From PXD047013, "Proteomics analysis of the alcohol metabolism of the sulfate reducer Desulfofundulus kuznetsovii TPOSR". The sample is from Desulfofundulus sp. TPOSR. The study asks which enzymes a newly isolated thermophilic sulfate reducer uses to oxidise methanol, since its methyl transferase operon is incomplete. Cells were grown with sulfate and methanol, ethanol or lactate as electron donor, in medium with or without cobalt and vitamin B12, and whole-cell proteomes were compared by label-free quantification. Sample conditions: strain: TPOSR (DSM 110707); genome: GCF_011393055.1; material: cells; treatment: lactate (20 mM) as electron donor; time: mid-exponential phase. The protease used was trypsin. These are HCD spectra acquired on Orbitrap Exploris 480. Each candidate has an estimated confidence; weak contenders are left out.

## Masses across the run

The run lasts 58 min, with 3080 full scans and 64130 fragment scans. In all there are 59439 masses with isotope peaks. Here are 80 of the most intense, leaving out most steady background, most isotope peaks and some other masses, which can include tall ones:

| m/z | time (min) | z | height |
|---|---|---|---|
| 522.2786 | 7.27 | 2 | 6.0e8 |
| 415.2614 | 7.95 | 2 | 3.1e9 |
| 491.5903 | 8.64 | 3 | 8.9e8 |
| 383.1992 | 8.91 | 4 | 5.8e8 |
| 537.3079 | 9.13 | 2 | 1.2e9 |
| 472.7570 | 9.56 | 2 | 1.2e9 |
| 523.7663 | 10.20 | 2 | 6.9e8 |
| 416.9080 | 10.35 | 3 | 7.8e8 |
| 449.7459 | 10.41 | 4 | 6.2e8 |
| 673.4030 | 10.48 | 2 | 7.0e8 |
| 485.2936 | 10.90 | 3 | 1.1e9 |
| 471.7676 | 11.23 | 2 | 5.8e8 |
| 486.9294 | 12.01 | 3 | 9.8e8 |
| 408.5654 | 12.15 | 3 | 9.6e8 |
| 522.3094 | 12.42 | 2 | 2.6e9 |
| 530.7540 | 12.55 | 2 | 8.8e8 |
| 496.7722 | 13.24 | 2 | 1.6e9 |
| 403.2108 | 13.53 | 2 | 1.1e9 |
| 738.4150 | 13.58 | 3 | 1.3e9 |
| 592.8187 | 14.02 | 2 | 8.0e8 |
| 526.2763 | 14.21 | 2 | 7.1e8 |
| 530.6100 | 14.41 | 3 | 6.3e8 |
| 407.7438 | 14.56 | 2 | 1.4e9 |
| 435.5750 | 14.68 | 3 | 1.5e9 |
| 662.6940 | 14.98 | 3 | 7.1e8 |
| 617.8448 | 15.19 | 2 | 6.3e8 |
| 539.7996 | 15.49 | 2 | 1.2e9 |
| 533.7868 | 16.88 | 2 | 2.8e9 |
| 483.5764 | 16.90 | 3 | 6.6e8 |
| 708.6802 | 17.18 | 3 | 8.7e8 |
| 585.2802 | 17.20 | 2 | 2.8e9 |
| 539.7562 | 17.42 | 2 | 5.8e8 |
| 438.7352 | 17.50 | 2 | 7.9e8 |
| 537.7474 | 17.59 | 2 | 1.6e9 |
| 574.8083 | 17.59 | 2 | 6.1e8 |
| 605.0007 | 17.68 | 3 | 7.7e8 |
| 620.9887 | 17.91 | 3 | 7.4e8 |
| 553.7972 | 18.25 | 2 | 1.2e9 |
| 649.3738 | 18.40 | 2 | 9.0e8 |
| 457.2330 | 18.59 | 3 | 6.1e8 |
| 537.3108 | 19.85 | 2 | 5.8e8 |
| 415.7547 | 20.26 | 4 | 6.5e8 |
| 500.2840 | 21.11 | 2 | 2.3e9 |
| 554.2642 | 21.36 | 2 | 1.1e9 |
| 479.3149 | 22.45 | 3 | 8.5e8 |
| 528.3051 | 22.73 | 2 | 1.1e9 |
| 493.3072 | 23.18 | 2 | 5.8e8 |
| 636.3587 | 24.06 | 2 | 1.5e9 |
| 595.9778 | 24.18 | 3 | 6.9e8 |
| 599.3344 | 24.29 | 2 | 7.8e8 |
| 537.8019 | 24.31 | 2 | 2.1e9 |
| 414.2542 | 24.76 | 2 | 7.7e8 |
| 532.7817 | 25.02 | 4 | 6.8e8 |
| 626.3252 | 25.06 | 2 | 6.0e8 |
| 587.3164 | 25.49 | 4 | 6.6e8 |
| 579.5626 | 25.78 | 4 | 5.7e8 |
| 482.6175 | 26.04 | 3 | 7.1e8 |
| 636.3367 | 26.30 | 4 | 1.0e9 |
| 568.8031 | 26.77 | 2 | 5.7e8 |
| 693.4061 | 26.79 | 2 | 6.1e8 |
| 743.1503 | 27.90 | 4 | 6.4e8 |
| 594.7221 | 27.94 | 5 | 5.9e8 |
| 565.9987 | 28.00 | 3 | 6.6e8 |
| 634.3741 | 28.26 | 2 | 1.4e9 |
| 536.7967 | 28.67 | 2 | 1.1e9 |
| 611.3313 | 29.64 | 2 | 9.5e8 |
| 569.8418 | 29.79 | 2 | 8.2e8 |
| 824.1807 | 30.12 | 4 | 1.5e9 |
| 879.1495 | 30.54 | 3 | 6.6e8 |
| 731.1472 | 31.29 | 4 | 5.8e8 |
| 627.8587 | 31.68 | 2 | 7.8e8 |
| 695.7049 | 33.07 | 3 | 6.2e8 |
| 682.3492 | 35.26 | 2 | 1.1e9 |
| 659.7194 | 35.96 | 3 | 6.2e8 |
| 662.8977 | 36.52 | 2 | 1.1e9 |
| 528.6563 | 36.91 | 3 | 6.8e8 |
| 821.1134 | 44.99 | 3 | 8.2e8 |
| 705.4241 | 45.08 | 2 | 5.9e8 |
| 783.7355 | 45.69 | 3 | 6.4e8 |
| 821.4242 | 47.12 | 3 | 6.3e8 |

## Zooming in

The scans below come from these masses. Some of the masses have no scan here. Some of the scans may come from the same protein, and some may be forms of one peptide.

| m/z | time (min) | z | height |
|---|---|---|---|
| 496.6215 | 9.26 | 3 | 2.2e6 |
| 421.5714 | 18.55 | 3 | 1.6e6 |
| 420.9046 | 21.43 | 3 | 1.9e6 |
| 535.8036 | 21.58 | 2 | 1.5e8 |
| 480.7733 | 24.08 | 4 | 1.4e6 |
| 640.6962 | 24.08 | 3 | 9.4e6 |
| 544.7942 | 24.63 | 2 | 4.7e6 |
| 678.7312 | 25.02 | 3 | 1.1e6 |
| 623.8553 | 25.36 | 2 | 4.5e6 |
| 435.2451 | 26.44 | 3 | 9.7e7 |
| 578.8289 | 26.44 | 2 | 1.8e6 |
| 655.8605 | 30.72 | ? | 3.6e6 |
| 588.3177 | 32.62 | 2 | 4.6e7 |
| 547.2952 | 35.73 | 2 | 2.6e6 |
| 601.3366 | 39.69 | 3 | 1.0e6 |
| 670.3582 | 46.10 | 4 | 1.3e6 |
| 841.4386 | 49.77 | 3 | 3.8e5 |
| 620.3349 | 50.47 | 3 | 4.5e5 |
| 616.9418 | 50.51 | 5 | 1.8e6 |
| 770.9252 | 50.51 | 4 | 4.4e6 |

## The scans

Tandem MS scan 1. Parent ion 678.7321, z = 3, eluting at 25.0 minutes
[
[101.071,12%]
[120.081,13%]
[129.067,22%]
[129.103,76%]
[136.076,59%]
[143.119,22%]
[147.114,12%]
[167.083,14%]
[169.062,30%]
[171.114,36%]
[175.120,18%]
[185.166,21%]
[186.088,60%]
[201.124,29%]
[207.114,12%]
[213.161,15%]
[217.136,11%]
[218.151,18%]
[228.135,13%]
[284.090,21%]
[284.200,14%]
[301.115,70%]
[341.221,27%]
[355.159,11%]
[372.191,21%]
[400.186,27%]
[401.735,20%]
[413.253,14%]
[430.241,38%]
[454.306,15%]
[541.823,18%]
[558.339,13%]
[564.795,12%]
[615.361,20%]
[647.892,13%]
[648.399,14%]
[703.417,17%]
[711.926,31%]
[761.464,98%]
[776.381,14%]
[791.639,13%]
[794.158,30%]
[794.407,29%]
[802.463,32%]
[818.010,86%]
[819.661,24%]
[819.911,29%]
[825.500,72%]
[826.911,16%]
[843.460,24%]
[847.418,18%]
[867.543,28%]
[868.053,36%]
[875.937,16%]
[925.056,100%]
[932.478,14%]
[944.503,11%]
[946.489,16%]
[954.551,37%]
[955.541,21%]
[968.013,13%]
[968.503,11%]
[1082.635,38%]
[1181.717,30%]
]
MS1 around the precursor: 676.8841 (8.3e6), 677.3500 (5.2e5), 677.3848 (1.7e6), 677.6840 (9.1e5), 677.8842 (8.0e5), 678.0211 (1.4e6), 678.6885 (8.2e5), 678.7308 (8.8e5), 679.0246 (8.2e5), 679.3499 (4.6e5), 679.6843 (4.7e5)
Sequence: GQDVIVQIVKEPIGTKGPR
Probability: 99%
From: Ribonuclease G (SAMN02745219_01481, A0A1M6FIM5, Desulfofundulus thermosubterraneus)
Identified fragments: 175.120 y1+, 558.339 y5+, 615.361 y6+, 825.500 y8+, 413.253 y8++, 954.551 y9+, 1082.635 y10+, 541.823 y10++, 1181.717 y11+, 647.892 y12++, 711.926 y13++, 761.464 y14++, 818.010 y15++, 867.543 y16++, 925.056 y17++, 186.088 b2+, 301.115 b3+, 400.186 b4+, 703.417 y13-NH3++, 169.062 b2-NH3+, 284.090 b3-NH3+, 372.191 a4+, 143.119 internal IG-CO, 171.114 internal IG, 185.166 internal VI-CO, 213.161 internal VI, 228.135 internal VQ, 341.221 internal IVQ, 454.306 internal IVQI, 101.071 imm(Q), 648.399 y12++ iso1

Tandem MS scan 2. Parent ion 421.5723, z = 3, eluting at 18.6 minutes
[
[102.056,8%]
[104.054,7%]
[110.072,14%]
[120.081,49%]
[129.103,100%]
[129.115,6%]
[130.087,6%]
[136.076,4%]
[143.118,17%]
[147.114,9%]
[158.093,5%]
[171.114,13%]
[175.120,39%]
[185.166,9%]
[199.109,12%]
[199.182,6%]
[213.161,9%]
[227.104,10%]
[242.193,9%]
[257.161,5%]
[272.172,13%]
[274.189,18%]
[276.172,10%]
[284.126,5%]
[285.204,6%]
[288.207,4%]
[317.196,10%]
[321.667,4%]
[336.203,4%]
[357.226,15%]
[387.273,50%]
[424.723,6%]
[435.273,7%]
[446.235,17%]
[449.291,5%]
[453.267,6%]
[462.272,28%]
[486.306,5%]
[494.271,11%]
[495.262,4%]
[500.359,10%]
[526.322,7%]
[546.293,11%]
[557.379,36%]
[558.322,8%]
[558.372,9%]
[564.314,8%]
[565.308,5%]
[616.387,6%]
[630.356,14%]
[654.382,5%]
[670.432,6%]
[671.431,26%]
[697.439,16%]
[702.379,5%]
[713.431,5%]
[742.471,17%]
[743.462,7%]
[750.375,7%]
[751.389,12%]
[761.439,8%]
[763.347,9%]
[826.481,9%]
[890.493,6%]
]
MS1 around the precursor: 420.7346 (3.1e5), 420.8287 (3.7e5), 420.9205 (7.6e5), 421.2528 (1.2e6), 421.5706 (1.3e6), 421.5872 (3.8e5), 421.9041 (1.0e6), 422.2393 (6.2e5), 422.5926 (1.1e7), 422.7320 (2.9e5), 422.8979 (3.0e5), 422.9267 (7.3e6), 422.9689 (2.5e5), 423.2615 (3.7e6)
Sequence: FKPEGM(ox)GLIVR
Probability: 99%
From: a variant or close relative of Ribonuclease G (SAMN02745219_01481, A0A1M6FIM5, Desulfofundulus thermosubterraneus)
Identified fragments: 175.120 y1+, 274.189 y2+, 387.273 y3+, 500.359 y4+, 557.379 y5+, 761.439 y7+, 494.271 y9++, 558.322 y10++, 276.172 b2+, 763.347 b7+, 495.262 b9++, 158.093 y1-NH3+, 257.161 y2-NH3+, 462.272 y9-CH4SO++, 526.322 y10-CH4SO++, 284.126 internal PEG, 102.056 imm(E), 104.054 imm(M), 120.081 imm(F), 129.115 imm(R)
Another precursor seems to contribute: RKIIGEEFIR (3+, m/z 420.92): 285.204 b2+, 288.207 y2+, 435.273 y3+, 564.314 y4+, 697.439 b6+, 826.481 b7+

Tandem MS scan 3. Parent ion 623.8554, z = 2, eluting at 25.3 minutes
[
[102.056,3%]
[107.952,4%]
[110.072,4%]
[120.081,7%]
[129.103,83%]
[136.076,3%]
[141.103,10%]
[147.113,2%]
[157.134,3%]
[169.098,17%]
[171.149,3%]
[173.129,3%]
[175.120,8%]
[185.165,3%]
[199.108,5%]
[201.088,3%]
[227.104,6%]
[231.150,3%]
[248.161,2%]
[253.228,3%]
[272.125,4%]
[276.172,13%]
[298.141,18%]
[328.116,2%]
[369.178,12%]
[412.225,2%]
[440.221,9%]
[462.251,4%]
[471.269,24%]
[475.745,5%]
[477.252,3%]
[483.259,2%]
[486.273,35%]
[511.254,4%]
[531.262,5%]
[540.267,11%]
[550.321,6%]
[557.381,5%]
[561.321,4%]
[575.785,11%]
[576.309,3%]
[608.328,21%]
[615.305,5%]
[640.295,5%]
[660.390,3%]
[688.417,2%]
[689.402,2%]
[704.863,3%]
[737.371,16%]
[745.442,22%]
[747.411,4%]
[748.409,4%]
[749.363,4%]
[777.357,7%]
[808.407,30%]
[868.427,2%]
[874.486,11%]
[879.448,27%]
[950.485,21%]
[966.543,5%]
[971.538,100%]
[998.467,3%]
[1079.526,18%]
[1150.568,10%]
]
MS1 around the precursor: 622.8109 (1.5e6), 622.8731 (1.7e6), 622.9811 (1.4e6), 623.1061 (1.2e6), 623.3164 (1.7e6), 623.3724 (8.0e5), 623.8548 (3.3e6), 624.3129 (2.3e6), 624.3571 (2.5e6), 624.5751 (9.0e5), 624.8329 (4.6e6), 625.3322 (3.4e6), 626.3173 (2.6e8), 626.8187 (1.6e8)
Relative to scan 2, this peptide measures about 16.00 Da lighter. Recurring here: that scan's b2+, y1+ and y5+. Moved by the same mass, divided by the ion's charge: that scan's y7+ to 745.442, y9++ to 486.273, y10++ to 550.321.
Sequence: FKPEGMGLIVR
Probability: 99%
From: a variant or close relative of Ribonuclease G (SAMN02745219_01481, A0A1M6FIM5, Desulfofundulus thermosubterraneus)
Identified fragments: 175.120 y1+, 557.381 y5+, 688.417 y6+, 745.442 y7+, 874.486 y8+, 971.538 y9+, 486.273 y9++, 550.321 y10++, 276.172 b2+, 102.056 imm(E), 120.081 imm(F)

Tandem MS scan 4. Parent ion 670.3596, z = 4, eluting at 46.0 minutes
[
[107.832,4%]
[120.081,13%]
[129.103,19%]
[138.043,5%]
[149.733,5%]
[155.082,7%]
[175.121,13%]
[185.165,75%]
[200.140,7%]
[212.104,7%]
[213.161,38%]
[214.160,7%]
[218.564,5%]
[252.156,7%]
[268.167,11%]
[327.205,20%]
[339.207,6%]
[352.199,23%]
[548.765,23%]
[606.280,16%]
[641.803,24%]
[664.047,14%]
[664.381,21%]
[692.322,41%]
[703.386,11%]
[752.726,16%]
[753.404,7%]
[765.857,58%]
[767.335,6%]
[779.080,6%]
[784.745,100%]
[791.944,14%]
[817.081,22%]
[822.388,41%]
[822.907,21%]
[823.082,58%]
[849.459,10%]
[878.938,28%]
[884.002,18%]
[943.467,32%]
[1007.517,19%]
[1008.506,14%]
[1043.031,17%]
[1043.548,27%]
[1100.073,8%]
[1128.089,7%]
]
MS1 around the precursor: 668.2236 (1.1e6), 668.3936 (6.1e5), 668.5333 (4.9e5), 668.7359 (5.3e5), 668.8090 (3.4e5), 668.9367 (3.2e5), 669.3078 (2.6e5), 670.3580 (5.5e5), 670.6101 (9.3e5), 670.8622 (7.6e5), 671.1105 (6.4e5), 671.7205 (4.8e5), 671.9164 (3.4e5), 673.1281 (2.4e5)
Sequence: LVNPGLAKEILFTADMFDAETARR
Probability: 99%
From: short-chain-enoyl-CoA hydratase (SAMN02745219_02857, A0A1M6KEN0, Desulfofundulus thermosubterraneus)
Identified fragments: 175.121 y1+, 252.156 y4++, 703.386 y6+, 352.199 y6++, 548.765 y9++, 606.280 y10++, 641.803 y11++, 692.322 y12++, 765.857 y13++, 822.388 y14++, 878.938 y15++, 943.467 y16++, 1007.517 y17++, 1043.031 y18++, 1128.089 y20++, 784.745 y21+++, 213.161 b2+, 327.205 b3+, 791.944 b15++, 185.165 a2+, 155.082 internal PG, 200.140 internal AK, 212.104 internal NP, 268.167 internal PGL, 120.081 imm(F)

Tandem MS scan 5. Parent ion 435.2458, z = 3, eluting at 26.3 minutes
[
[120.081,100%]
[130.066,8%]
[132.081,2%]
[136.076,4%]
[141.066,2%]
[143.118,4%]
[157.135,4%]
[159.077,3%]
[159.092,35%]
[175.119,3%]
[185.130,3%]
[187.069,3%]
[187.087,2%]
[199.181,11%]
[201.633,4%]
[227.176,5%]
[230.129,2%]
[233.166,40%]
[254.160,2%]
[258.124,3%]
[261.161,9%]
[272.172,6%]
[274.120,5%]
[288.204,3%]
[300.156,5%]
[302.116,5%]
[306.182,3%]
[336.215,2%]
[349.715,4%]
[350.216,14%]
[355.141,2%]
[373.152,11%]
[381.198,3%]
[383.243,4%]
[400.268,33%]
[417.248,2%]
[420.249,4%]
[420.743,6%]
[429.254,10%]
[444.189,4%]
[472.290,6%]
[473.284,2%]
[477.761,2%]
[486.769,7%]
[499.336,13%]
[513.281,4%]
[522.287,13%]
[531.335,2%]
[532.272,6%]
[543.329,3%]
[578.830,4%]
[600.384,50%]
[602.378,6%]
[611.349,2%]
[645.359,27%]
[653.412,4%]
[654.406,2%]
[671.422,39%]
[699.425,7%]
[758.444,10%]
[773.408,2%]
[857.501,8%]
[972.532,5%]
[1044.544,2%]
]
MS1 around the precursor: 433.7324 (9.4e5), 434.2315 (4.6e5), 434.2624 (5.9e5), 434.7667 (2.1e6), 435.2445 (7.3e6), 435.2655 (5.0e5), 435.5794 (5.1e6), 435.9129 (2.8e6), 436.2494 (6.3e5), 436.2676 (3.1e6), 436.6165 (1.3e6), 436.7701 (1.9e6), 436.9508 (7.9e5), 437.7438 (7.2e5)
Sequence: FLADWATVPRK
Probability: 99%
From: Probable transaldolase (tal, A0A1M6KCQ2, Desulfofundulus thermosubterraneus)
Identified fragments: 400.268 y3+, 499.336 y4+, 600.384 y5+, 671.422 y6+, 336.215 y6++, 857.501 y7+, 429.254 y7++, 972.532 y8+, 486.769 y8++, 522.287 y9++, 578.830 y10++, 261.161 b2+, 383.243 y3-NH3+, 653.412 y6-H2O+, 420.249 y7-H2O++, 420.743 y7-NH3++, 477.761 y8-H2O++, 513.281 y9-H2O++, 233.166 a2+, 157.135 internal LA-CO, 185.130 internal LA, 230.129 internal WA-CO, 254.160 internal PR, 258.124 internal WA, 274.120 internal DW-CO, 300.156 internal LAD, 302.116 internal DW, 373.152 internal ADW, 444.189 internal ADWA, 120.081 imm(F), 159.092 imm(W)

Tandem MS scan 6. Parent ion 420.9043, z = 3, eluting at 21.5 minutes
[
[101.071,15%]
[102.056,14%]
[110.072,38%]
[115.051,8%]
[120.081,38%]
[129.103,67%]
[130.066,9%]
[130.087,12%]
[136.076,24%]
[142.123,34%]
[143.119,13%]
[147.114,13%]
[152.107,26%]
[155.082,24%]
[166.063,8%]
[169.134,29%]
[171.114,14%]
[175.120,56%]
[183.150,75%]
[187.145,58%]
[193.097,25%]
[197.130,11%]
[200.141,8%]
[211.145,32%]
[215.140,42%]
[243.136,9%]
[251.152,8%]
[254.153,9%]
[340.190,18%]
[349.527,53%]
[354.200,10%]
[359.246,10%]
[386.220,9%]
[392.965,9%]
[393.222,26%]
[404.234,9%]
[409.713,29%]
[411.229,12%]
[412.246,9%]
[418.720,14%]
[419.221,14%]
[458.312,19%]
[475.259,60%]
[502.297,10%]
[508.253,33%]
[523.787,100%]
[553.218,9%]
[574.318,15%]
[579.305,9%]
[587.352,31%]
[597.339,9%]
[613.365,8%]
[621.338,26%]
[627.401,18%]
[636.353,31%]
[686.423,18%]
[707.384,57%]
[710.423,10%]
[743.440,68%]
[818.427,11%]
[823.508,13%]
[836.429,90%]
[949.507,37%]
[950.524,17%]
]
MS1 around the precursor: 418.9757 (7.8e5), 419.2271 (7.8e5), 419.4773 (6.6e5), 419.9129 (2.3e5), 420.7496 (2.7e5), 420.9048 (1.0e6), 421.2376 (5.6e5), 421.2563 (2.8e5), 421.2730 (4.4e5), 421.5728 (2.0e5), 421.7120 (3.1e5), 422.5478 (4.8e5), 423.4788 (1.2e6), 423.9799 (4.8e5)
Sequence: LTPLEAKDFAR
Probability: 99%
From: short-chain-enoyl-CoA hydratase (SAMN02745219_02857, A0A1M6KEN0, Desulfofundulus thermosubterraneus)
Identified fragments: 175.120 y1+, 393.222 y3+, 508.253 y4+, 636.353 y5+, 707.384 y6+, 354.200 y6++, 836.429 y7+, 418.720 y7++, 949.507 y8+, 475.259 y8++, 523.787 y9++, 349.527 y9+++, 574.318 y10++, 215.140 b2+, 818.427 y7-H2O+, 409.713 y7-H2O++, 197.130 b2-H2O+, 187.145 a2+, 183.150 internal PL-CO, 200.141 internal AK, 211.145 internal PL, 243.136 internal LE, 340.190 internal PLE, 102.056 imm(E), 120.081 imm(F), 419.221 y7++ iso1

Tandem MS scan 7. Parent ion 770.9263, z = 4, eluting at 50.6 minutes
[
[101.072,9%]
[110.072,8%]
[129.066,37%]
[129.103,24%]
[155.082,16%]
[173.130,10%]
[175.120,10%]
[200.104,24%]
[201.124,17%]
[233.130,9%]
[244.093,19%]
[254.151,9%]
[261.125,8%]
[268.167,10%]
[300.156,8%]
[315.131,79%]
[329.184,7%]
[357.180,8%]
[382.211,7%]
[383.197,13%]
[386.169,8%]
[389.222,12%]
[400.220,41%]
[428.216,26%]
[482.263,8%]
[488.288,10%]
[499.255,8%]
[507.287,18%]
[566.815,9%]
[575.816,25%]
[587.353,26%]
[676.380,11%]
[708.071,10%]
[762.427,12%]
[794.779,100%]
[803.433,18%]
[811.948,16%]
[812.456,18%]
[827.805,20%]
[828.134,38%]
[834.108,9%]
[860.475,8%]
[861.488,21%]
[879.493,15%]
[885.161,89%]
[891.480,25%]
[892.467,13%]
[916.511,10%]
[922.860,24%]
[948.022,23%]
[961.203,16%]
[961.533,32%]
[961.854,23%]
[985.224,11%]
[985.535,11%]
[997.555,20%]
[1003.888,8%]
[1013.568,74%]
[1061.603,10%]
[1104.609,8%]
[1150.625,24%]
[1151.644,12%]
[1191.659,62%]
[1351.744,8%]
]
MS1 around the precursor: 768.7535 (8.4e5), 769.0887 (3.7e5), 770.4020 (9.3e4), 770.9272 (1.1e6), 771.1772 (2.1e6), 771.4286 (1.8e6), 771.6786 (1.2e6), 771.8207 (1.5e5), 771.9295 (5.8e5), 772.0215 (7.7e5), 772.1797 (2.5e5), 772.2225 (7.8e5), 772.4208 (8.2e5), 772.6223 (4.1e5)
Sequence: AGADIATVPYKVLMQMLKHPLTDIGIER
Probability: 99%
From: Probable transaldolase (tal, A0A1M6KCQ2, Desulfofundulus thermosubterraneus)
Identified fragments: 175.120 y1+, 587.353 y5+, 803.433 y7+, 916.511 y8+, 1013.568 y9+, 507.287 y9++, 1150.625 y10+, 575.816 y10++, 891.480 y15++, 948.022 y16++, 997.555 y17++, 1061.603 y18++, 708.071 y18+++, 762.427 y19+++, 1191.659 y20++, 794.779 y20+++, 827.805 y21+++, 861.488 y22+++, 885.161 y23+++, 922.860 y24+++, 961.203 y25+++, 1003.888 y27+++, 129.066 b2+, 200.104 b3+, 315.131 b4+, 428.216 b5+, 499.255 b6+, 400.220 y3-NH3+, 566.815 y10-H2O++, 101.072 a2+, 173.130 internal TV-CO, 201.124 internal TV, 233.130 internal PY-CO, 244.093 internal GAD, 261.125 internal PY, 300.156 internal ADI, 357.180 internal GADI, 389.222 internal PYK, 488.288 internal VPYK, 110.072 imm(H), 828.134 y21+++ iso1, 961.533 y25+++ iso1

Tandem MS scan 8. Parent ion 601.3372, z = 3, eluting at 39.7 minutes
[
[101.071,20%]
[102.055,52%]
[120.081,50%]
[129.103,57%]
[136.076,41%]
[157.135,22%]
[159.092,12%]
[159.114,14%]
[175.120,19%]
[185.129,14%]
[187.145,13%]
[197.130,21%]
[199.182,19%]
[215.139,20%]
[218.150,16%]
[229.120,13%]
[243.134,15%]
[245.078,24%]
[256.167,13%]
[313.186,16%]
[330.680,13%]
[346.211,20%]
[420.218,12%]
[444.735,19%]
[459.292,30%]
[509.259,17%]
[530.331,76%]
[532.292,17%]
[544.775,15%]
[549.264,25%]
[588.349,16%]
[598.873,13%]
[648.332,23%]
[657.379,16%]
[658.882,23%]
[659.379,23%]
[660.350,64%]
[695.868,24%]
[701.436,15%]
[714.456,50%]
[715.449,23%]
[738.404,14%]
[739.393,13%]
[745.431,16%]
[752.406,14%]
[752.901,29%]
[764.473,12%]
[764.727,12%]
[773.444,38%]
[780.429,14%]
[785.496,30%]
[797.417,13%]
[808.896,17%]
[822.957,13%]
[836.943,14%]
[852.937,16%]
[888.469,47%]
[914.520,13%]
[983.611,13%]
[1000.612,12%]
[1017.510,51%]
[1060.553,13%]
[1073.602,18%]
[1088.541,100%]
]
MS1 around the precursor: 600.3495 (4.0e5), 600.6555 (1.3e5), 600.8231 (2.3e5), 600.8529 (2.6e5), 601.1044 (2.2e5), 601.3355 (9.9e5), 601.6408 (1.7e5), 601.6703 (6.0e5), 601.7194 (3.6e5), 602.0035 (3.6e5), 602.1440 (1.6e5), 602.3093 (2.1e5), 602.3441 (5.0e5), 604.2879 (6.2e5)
Sequence: FRVEQLDEAIAALQAK
Probability: 99%
From: a variant or close relative of Uncharacterized conserved protein, contains tandem ACT domains (SAMN02745219_02954, A0A1M6KRE1, Desulfofundulus thermosubterraneus)
Identified fragments: 218.150 y2+, 346.211 y3+, 459.292 y4+, 530.331 y5+, 714.456 y7+, 785.496 y8+, 532.292 b4+, 660.350 b5+, 330.680 b5++, 773.444 b6+, 888.469 b7+, 444.735 b7++, 1017.510 b8+, 509.259 b8++, 1088.541 b9+, 544.775 b9++, 129.103 y1-H2O+, 1060.553 a9+, 157.135 internal AI-CO, 185.129 internal AI, 229.120 internal VE, 245.078 internal DE, 256.167 internal AIA, 101.071 imm(Q), 102.055 imm(E), 120.081 imm(F)

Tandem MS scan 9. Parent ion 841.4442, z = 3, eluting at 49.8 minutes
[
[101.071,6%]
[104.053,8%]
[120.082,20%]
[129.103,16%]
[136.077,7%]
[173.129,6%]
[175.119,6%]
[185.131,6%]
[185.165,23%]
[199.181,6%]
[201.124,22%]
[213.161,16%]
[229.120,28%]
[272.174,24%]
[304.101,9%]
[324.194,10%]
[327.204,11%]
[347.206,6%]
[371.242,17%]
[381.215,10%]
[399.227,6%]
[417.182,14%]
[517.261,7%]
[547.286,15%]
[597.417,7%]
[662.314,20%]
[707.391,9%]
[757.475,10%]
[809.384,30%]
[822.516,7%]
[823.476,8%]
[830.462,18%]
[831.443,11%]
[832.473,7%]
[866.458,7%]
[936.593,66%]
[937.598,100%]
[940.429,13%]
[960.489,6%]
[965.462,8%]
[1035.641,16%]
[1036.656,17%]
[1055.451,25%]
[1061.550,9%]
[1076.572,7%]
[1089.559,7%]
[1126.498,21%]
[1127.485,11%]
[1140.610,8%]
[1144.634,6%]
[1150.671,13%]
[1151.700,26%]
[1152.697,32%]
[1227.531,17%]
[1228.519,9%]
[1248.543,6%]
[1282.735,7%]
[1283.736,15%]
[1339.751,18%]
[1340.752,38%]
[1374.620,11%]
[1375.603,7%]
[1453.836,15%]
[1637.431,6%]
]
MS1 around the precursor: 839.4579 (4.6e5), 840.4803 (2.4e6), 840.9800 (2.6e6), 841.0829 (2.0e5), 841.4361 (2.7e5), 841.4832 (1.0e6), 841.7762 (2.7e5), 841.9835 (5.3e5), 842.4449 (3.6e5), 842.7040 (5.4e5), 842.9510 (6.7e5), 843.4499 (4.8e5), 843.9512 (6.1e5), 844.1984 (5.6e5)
Compared with scan 4, this peptide measures about 156.10 Da lighter. Shared peaks include scan 4's b2+, b3+ and y1+. Moved by the same mass: that scan's y6+ to 547.286 (y5+ here).
Sequence: LVNPGLAKEILFTADMFDAETAR
Probability: 99%
From: short-chain-enoyl-CoA hydratase (SAMN02745219_02857, A0A1M6KEN0, Desulfofundulus thermosubterraneus)
Identified fragments: 175.119 y1+, 347.206 y3+, 547.286 y5+, 662.314 y6+, 809.384 y7+, 940.429 y8+, 1055.451 y9+, 1126.498 y10+, 1227.531 y11+, 1374.620 y12+, 213.161 b2+, 327.204 b3+, 1089.559 y20-H2O++, 185.165 a2+, 104.053 imm(M), 120.082 imm(F)

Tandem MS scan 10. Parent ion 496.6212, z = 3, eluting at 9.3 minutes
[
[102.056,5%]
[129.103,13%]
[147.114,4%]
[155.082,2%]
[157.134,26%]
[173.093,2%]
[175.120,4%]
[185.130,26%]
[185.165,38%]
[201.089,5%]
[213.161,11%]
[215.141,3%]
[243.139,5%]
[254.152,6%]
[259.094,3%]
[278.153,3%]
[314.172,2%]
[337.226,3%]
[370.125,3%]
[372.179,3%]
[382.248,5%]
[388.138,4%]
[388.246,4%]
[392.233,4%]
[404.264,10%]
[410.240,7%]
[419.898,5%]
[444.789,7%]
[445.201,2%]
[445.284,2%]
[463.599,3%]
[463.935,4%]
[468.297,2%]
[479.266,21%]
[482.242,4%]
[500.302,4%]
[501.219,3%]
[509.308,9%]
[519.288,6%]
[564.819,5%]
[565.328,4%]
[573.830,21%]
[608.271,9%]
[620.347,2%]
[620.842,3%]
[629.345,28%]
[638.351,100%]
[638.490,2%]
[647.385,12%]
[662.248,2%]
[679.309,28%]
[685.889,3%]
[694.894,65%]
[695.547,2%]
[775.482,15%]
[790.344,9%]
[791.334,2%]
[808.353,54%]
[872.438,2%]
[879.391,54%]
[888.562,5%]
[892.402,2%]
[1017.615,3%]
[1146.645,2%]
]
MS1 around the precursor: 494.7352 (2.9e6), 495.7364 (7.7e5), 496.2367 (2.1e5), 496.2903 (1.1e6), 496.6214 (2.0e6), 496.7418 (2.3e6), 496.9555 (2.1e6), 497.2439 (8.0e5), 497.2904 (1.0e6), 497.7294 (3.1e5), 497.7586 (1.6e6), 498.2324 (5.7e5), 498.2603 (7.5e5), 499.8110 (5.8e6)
Sequence: VLEEEIKKDKTR
Probability: 99%
From: Ribonuclease G (SAMN02745219_01481, A0A1M6FIM5, Desulfofundulus thermosubterraneus)
Identified fragments: 175.120 y1+, 404.264 y3+, 519.288 y4+, 647.385 y5+, 775.482 y6+, 388.246 y6++, 888.562 y7+, 444.789 y7++, 1017.615 y8+, 509.308 y8++, 1146.645 y9+, 573.830 y9++, 638.351 y10++, 694.894 y11++, 463.599 y11+++, 213.161 b2+, 500.302 y8-H2O++, 564.819 y9-H2O++, 629.345 y10-H2O++, 685.889 y11-H2O++, 185.165 a2+, 259.094 internal EE, 370.125 internal EEE-H2O, 372.179 internal LEE, 388.138 internal EEE, 501.219 internal LEEE, 102.056 imm(E), 463.935 y11+++ iso1

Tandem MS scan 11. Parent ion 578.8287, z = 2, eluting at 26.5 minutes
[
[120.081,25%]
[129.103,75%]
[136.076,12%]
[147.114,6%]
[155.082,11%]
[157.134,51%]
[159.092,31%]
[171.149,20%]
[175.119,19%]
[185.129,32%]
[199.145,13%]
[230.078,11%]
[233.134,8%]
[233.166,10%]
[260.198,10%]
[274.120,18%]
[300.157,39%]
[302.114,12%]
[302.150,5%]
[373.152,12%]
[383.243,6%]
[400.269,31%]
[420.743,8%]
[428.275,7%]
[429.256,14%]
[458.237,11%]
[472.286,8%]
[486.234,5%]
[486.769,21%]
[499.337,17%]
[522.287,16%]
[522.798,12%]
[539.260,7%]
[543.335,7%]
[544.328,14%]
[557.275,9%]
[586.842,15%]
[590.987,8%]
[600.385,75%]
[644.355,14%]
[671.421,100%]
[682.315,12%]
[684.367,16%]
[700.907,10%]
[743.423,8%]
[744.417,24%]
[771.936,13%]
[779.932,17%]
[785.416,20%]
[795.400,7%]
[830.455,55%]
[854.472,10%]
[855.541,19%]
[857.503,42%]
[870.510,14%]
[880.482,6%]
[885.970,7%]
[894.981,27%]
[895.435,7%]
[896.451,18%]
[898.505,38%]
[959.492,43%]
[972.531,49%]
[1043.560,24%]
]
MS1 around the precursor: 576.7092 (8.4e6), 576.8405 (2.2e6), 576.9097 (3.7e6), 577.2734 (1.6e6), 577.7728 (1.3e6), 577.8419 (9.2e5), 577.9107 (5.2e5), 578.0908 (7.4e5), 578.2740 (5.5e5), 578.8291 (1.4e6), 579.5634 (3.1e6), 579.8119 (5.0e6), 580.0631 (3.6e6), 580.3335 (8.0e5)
Relative to scan 5, the neutral mass is about 147.07 Da lighter. The two peak together, so the shorter may have broken off the longer in the ion source. Shared peaks include that scan's y4+, y5+, y6+, y7+, y7++, y8+, y8++ and y9++.
Sequence: LADWATVPRK
Probability: 99%
From: Probable transaldolase (tal, A0A1M6KCQ2, Desulfofundulus thermosubterraneus)
Identified fragments: 147.114 y1+, 400.269 y3+, 499.337 y4+, 600.385 y5+, 671.421 y6+, 857.503 y7+, 429.256 y7++, 972.531 y8+, 486.769 y8++, 1043.560 y9+, 522.287 y9++, 185.129 b2+, 300.157 b3+, 486.234 b4+, 557.275 b5+, 129.103 y1-H2O+, 383.243 y3-NH3+, 420.743 y7-NH3++, 539.260 b5-H2O+, 157.134 a2+, 274.120 internal DW-CO, 302.114 internal DW, 373.152 internal ADW, 159.092 imm(W)

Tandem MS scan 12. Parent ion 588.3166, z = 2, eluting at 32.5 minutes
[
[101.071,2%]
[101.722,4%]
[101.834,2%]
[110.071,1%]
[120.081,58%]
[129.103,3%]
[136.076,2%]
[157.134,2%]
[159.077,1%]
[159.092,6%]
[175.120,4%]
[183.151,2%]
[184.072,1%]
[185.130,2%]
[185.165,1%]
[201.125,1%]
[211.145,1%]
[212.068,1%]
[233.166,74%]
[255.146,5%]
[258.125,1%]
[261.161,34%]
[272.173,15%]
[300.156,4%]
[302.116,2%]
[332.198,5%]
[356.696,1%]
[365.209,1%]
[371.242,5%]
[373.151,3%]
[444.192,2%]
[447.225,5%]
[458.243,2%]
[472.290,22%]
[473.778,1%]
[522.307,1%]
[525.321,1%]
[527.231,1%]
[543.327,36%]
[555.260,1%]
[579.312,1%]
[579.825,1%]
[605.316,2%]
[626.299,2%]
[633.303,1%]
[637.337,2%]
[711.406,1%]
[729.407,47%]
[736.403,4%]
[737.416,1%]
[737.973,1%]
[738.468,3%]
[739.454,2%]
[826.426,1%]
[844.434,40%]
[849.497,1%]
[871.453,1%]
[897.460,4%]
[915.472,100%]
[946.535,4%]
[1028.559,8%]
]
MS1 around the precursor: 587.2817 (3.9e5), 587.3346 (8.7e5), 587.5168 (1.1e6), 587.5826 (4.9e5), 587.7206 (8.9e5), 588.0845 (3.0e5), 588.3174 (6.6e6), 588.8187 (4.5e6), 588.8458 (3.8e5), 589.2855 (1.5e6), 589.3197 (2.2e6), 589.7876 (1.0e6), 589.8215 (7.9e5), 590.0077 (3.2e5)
Against scan 5, the neutral mass is about 128.10 Da lighter. Shared peaks include that scan's b2+. Moved by the same mass: that scan's y3+ to 272.173 (y2+ here), y4+ to 371.242 (y3+ here), y5+ to 472.290 (y4+ here), y6+ to 543.327 (y5+ here), y7+ to 729.407 (y6+ here).
Sequence: FLADWATVPR
Probability: 99%
From: Probable transaldolase (tal, A0A1M6KCQ2, Desulfofundulus thermosubterraneus)
Identified fragments: 175.120 y1+, 272.173 y2+, 371.242 y3+, 472.290 y4+, 543.327 y5+, 729.407 y6+, 365.209 y6++, 844.434 y7+, 915.472 y8+, 458.243 y8++, 1028.559 y9+, 261.161 b2+, 332.198 b3+, 447.225 b4+, 633.303 b5+, 255.146 y2-NH3+, 525.321 y5-H2O+, 356.696 y6-NH3++, 826.426 y7-H2O+, 897.460 y8-H2O+, 233.166 a2+, 579.312 precursor-H2O++, 157.134 internal LA-CO, 185.130 internal LA, 201.125 internal TV, 258.125 internal WA, 300.156 internal LAD, 302.116 internal DW, 373.151 internal ADW, 444.192 internal ADWA, 120.081 imm(F), 159.092 imm(W)
Another precursor seems to contribute: NNPIVDSFIR (2+, m/z 587.82): 522.307 y4+, 637.337 y5+, 736.403 y6+, 946.535 y8+

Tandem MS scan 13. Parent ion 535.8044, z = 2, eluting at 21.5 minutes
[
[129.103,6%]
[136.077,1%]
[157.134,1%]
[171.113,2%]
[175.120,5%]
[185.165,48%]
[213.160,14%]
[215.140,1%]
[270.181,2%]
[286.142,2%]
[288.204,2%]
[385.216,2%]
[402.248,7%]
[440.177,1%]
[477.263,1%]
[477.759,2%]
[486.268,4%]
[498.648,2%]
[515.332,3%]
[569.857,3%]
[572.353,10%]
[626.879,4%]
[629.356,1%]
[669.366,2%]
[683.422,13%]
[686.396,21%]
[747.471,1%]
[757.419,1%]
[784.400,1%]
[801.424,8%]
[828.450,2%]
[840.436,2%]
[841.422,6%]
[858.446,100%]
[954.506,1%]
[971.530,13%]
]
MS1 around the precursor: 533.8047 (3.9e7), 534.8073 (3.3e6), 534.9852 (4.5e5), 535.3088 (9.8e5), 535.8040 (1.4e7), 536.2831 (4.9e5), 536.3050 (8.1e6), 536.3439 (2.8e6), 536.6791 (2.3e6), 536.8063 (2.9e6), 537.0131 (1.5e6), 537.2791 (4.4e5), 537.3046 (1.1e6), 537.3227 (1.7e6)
Sequence: VLGDNGINIR
Probability: 99%
From: Uncharacterized conserved protein, contains tandem ACT domains (SAMN02745219_02954, A0A1M6KRE1, Desulfofundulus thermosubterraneus)
Identified fragments: 175.120 y1+, 288.204 y2+, 402.248 y3+, 515.332 y4+, 572.353 y5+, 686.396 y6+, 801.424 y7+, 858.446 y8+, 971.530 y9+, 486.268 y9++, 213.160 b2+, 270.181 b3+, 784.400 y7-NH3+, 840.436 y8-H2O+, 841.422 y8-NH3+, 954.506 y9-NH3+, 477.263 y9-H2O++, 477.759 y9-NH3++, 185.165 a2+, 171.113 internal LG, 286.142 internal LGD

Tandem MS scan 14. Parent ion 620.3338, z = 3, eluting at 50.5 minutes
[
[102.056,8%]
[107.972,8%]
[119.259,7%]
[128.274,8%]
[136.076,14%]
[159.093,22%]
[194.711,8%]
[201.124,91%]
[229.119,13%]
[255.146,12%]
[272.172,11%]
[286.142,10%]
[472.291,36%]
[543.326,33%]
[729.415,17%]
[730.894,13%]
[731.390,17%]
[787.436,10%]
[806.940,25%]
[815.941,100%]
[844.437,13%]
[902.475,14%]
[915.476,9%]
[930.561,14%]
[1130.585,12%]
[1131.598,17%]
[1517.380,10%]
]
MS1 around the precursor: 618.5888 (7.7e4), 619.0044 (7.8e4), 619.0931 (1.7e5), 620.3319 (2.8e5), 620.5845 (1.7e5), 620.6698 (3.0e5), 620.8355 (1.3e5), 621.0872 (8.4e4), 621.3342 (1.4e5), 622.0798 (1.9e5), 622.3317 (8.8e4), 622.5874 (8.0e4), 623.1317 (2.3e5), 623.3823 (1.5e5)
Against scan 12, the neutral mass is about 683.36 Da heavier. Shared peaks include scan 12's y2+, y4+, y5+, y6+, y7+ and y8+. Shifted by that mass: scan 12's b4+ to 1130.585 (b10+ here).
Sequence: DIGIERFLADWATVPR
Probability: 99%
From: Probable transaldolase (tal, A0A1M6KCQ2, Desulfofundulus thermosubterraneus)
Identified fragments: 272.172 y2+, 472.291 y4+, 543.326 y5+, 729.415 y6+, 844.437 y7+, 915.476 y8+, 730.894 y12++, 787.436 y13++, 815.941 y14++, 229.119 b2+, 286.142 b3+, 1130.585 b10+, 255.146 y2-NH3+, 806.940 y14-H2O++, 201.124 a2+, 102.056 imm(E), 159.093 imm(W), 731.390 y12++ iso1

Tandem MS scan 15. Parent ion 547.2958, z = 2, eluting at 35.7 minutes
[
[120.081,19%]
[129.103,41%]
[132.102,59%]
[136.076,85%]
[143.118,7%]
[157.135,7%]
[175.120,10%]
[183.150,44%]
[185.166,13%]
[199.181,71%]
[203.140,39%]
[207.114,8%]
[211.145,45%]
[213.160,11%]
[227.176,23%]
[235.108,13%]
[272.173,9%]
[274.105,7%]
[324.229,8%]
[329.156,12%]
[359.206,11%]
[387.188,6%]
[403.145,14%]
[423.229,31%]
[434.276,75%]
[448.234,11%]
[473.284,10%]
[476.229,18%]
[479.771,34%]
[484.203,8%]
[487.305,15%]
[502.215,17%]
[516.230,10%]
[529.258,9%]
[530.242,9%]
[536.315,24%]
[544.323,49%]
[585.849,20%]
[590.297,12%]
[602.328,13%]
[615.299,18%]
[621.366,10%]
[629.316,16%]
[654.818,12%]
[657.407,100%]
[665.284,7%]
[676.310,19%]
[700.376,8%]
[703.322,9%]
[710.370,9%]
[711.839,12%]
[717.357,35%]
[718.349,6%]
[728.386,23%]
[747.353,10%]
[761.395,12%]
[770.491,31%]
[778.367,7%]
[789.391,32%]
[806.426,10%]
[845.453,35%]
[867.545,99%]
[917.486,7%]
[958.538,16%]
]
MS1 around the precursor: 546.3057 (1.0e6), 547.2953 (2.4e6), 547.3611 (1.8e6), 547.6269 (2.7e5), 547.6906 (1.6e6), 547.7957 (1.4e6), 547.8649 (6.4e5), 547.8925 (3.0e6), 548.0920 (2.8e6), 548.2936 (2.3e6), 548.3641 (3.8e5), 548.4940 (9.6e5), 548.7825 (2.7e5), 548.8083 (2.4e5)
Sequence: ILSGEEVYAL
Probability: 99%
From: Uncharacterized conserved protein, contains tandem ACT domains (SAMN02745219_02954, A0A1M6KRE1, Desulfofundulus thermosubterraneus)
Identified fragments: 132.102 y1+, 203.140 y2+, 227.176 b2+, 629.316 b6+, 728.386 b7+, 710.370 b7-H2O+, 199.181 a2+, 274.105 internal SGE, 387.188 internal LSGE, 403.145 internal SGEE, 136.076 imm(Y)
Another precursor seems to contribute: RPDGSYIKFDENAAVIIKDDKSPR (5+, m/z 547.69): 175.120 y1+, 272.173 y2+, 359.206 y3+, 602.328 y5+, 676.310 b6+, 717.357 y6+, 789.391 b7+, 845.453 y7+, 917.486 b8+, 958.538 y8+

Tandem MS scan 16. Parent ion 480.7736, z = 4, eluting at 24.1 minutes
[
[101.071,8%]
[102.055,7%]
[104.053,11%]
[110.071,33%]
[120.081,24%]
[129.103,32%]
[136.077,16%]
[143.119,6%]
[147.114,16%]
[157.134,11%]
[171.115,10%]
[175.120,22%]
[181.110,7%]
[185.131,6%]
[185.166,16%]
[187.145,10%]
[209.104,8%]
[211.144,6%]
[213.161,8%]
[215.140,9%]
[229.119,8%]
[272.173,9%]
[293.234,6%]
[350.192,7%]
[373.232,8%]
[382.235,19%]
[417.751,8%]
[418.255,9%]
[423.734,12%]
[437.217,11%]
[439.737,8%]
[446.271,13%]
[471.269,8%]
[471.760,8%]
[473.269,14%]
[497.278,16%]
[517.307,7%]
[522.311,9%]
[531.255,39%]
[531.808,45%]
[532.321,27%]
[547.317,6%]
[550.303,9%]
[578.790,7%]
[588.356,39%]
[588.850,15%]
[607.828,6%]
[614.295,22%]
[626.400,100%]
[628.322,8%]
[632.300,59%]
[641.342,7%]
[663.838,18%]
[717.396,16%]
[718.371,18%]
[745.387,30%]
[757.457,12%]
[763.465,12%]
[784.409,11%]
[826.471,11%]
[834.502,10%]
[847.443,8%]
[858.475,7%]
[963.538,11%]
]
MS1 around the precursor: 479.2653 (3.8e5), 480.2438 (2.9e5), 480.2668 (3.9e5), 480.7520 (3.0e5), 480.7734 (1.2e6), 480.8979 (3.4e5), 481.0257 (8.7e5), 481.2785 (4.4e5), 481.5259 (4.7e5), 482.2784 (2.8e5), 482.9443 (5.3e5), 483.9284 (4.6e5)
Sequence: RTSADTILVEAHPLVAAR
Probability: 99%
From: Ribonuclease G (SAMN02745219_01481, A0A1M6FIM5, Desulfofundulus thermosubterraneus)
Identified fragments: 175.120 y1+, 626.400 y6+, 763.465 y7+, 382.235 y7++, 834.502 y8+, 417.751 y8++, 963.538 y9+, 531.808 y10++, 588.356 y11++, 531.255 b5+, 632.300 b6+, 745.387 b7+, 858.475 b8+, 473.269 y9-H2O++, 614.295 b6-H2O+, 717.396 a7+, 143.119 internal VA-CO, 171.115 internal VA, 181.110 internal AH-CO, 185.166 internal LV-CO, 187.145 internal TI-CO, 209.104 internal AH, 211.144 internal PL, 213.161 internal LV, 215.140 internal TI, 229.119 internal VE, 437.217 internal VEAH, 102.055 imm(E), 110.071 imm(H), 418.255 y8++ iso1

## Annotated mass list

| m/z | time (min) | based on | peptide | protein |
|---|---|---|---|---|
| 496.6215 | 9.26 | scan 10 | VLEEEIKKDKTR | Ribonuclease G (A0A1M6FIM5) |
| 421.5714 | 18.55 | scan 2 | FKPEGM(ox)GLIVR | a variant or close relative of Ribonuclease G (A0A1M6FIM5) |
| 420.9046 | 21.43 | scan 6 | LTPLEAKDFAR | short-chain-enoyl-CoA hydratase (A0A1M6KEN0) |
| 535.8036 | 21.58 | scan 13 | VLGDNGINIR | Uncharacterized conserved protein, contains tandem ACT domains (A0A1M6KRE1) |
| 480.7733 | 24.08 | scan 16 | RTSADTILVEAHPLVAAR | Ribonuclease G (A0A1M6FIM5) |
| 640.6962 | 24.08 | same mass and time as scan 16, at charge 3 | RTSADTILVEAHPLVAAR | Ribonuclease G (A0A1M6FIM5) |
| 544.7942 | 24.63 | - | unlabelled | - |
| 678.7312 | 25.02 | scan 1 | GQDVIVQIVKEPIGTKGPR | Ribonuclease G (A0A1M6FIM5) |
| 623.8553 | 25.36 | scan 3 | FKPEGMGLIVR | a variant or close relative of Ribonuclease G (A0A1M6FIM5) |
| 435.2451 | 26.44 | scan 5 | FLADWATVPRK | tal |
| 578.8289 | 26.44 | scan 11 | LADWATVPRK | tal |
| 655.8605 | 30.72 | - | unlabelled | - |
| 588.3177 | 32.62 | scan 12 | FLADWATVPR | tal |
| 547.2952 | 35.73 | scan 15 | ILSGEEVYAL | Uncharacterized conserved protein, contains tandem ACT domains (A0A1M6KRE1) |
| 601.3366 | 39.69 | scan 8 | FRVEQLDEAIAALQAK | a variant or close relative of Uncharacterized conserved protein, contains tandem ACT domains (A0A1M6KRE1) |
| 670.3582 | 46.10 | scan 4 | LVNPGLAKEILFTADMFDAETARR | short-chain-enoyl-CoA hydratase (A0A1M6KEN0) |
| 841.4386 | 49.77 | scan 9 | LVNPGLAKEILFTADMFDAETAR | short-chain-enoyl-CoA hydratase (A0A1M6KEN0) |
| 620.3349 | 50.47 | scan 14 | DIGIERFLADWATVPR | tal |
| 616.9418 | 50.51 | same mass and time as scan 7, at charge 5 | AGADIATVPYKVLMQMLKHPLTDIGIER | tal |
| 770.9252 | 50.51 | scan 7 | AGADIATVPYKVLMQMLKHPLTDIGIER | tal |

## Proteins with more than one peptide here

- Scans 1, 2, 3, 10 and 16: 4 peptides of Ribonuclease G (SAMN02745219_01481, A0A1M6FIM5, Desulfofundulus thermosubterraneus) or of its close relatives.
- Scans 4, 6 and 9: 3 peptides of short-chain-enoyl-CoA hydratase (SAMN02745219_02857, A0A1M6KEN0, Desulfofundulus thermosubterraneus). These scans cover residues 74-84 and 152-175 of its 260 residues.
- Scans 5, 7, 11, 12 and 14: 5 peptides of Probable transaldolase (tal, A0A1M6KCQ2, Desulfofundulus thermosubterraneus). These scans cover residues 177-215 of its 215 residues.
- Scans 8, 13 and 15: 3 peptides of Uncharacterized conserved protein, contains tandem ACT domains (SAMN02745219_02954, A0A1M6KRE1, Desulfofundulus thermosubterraneus) or of its close relatives.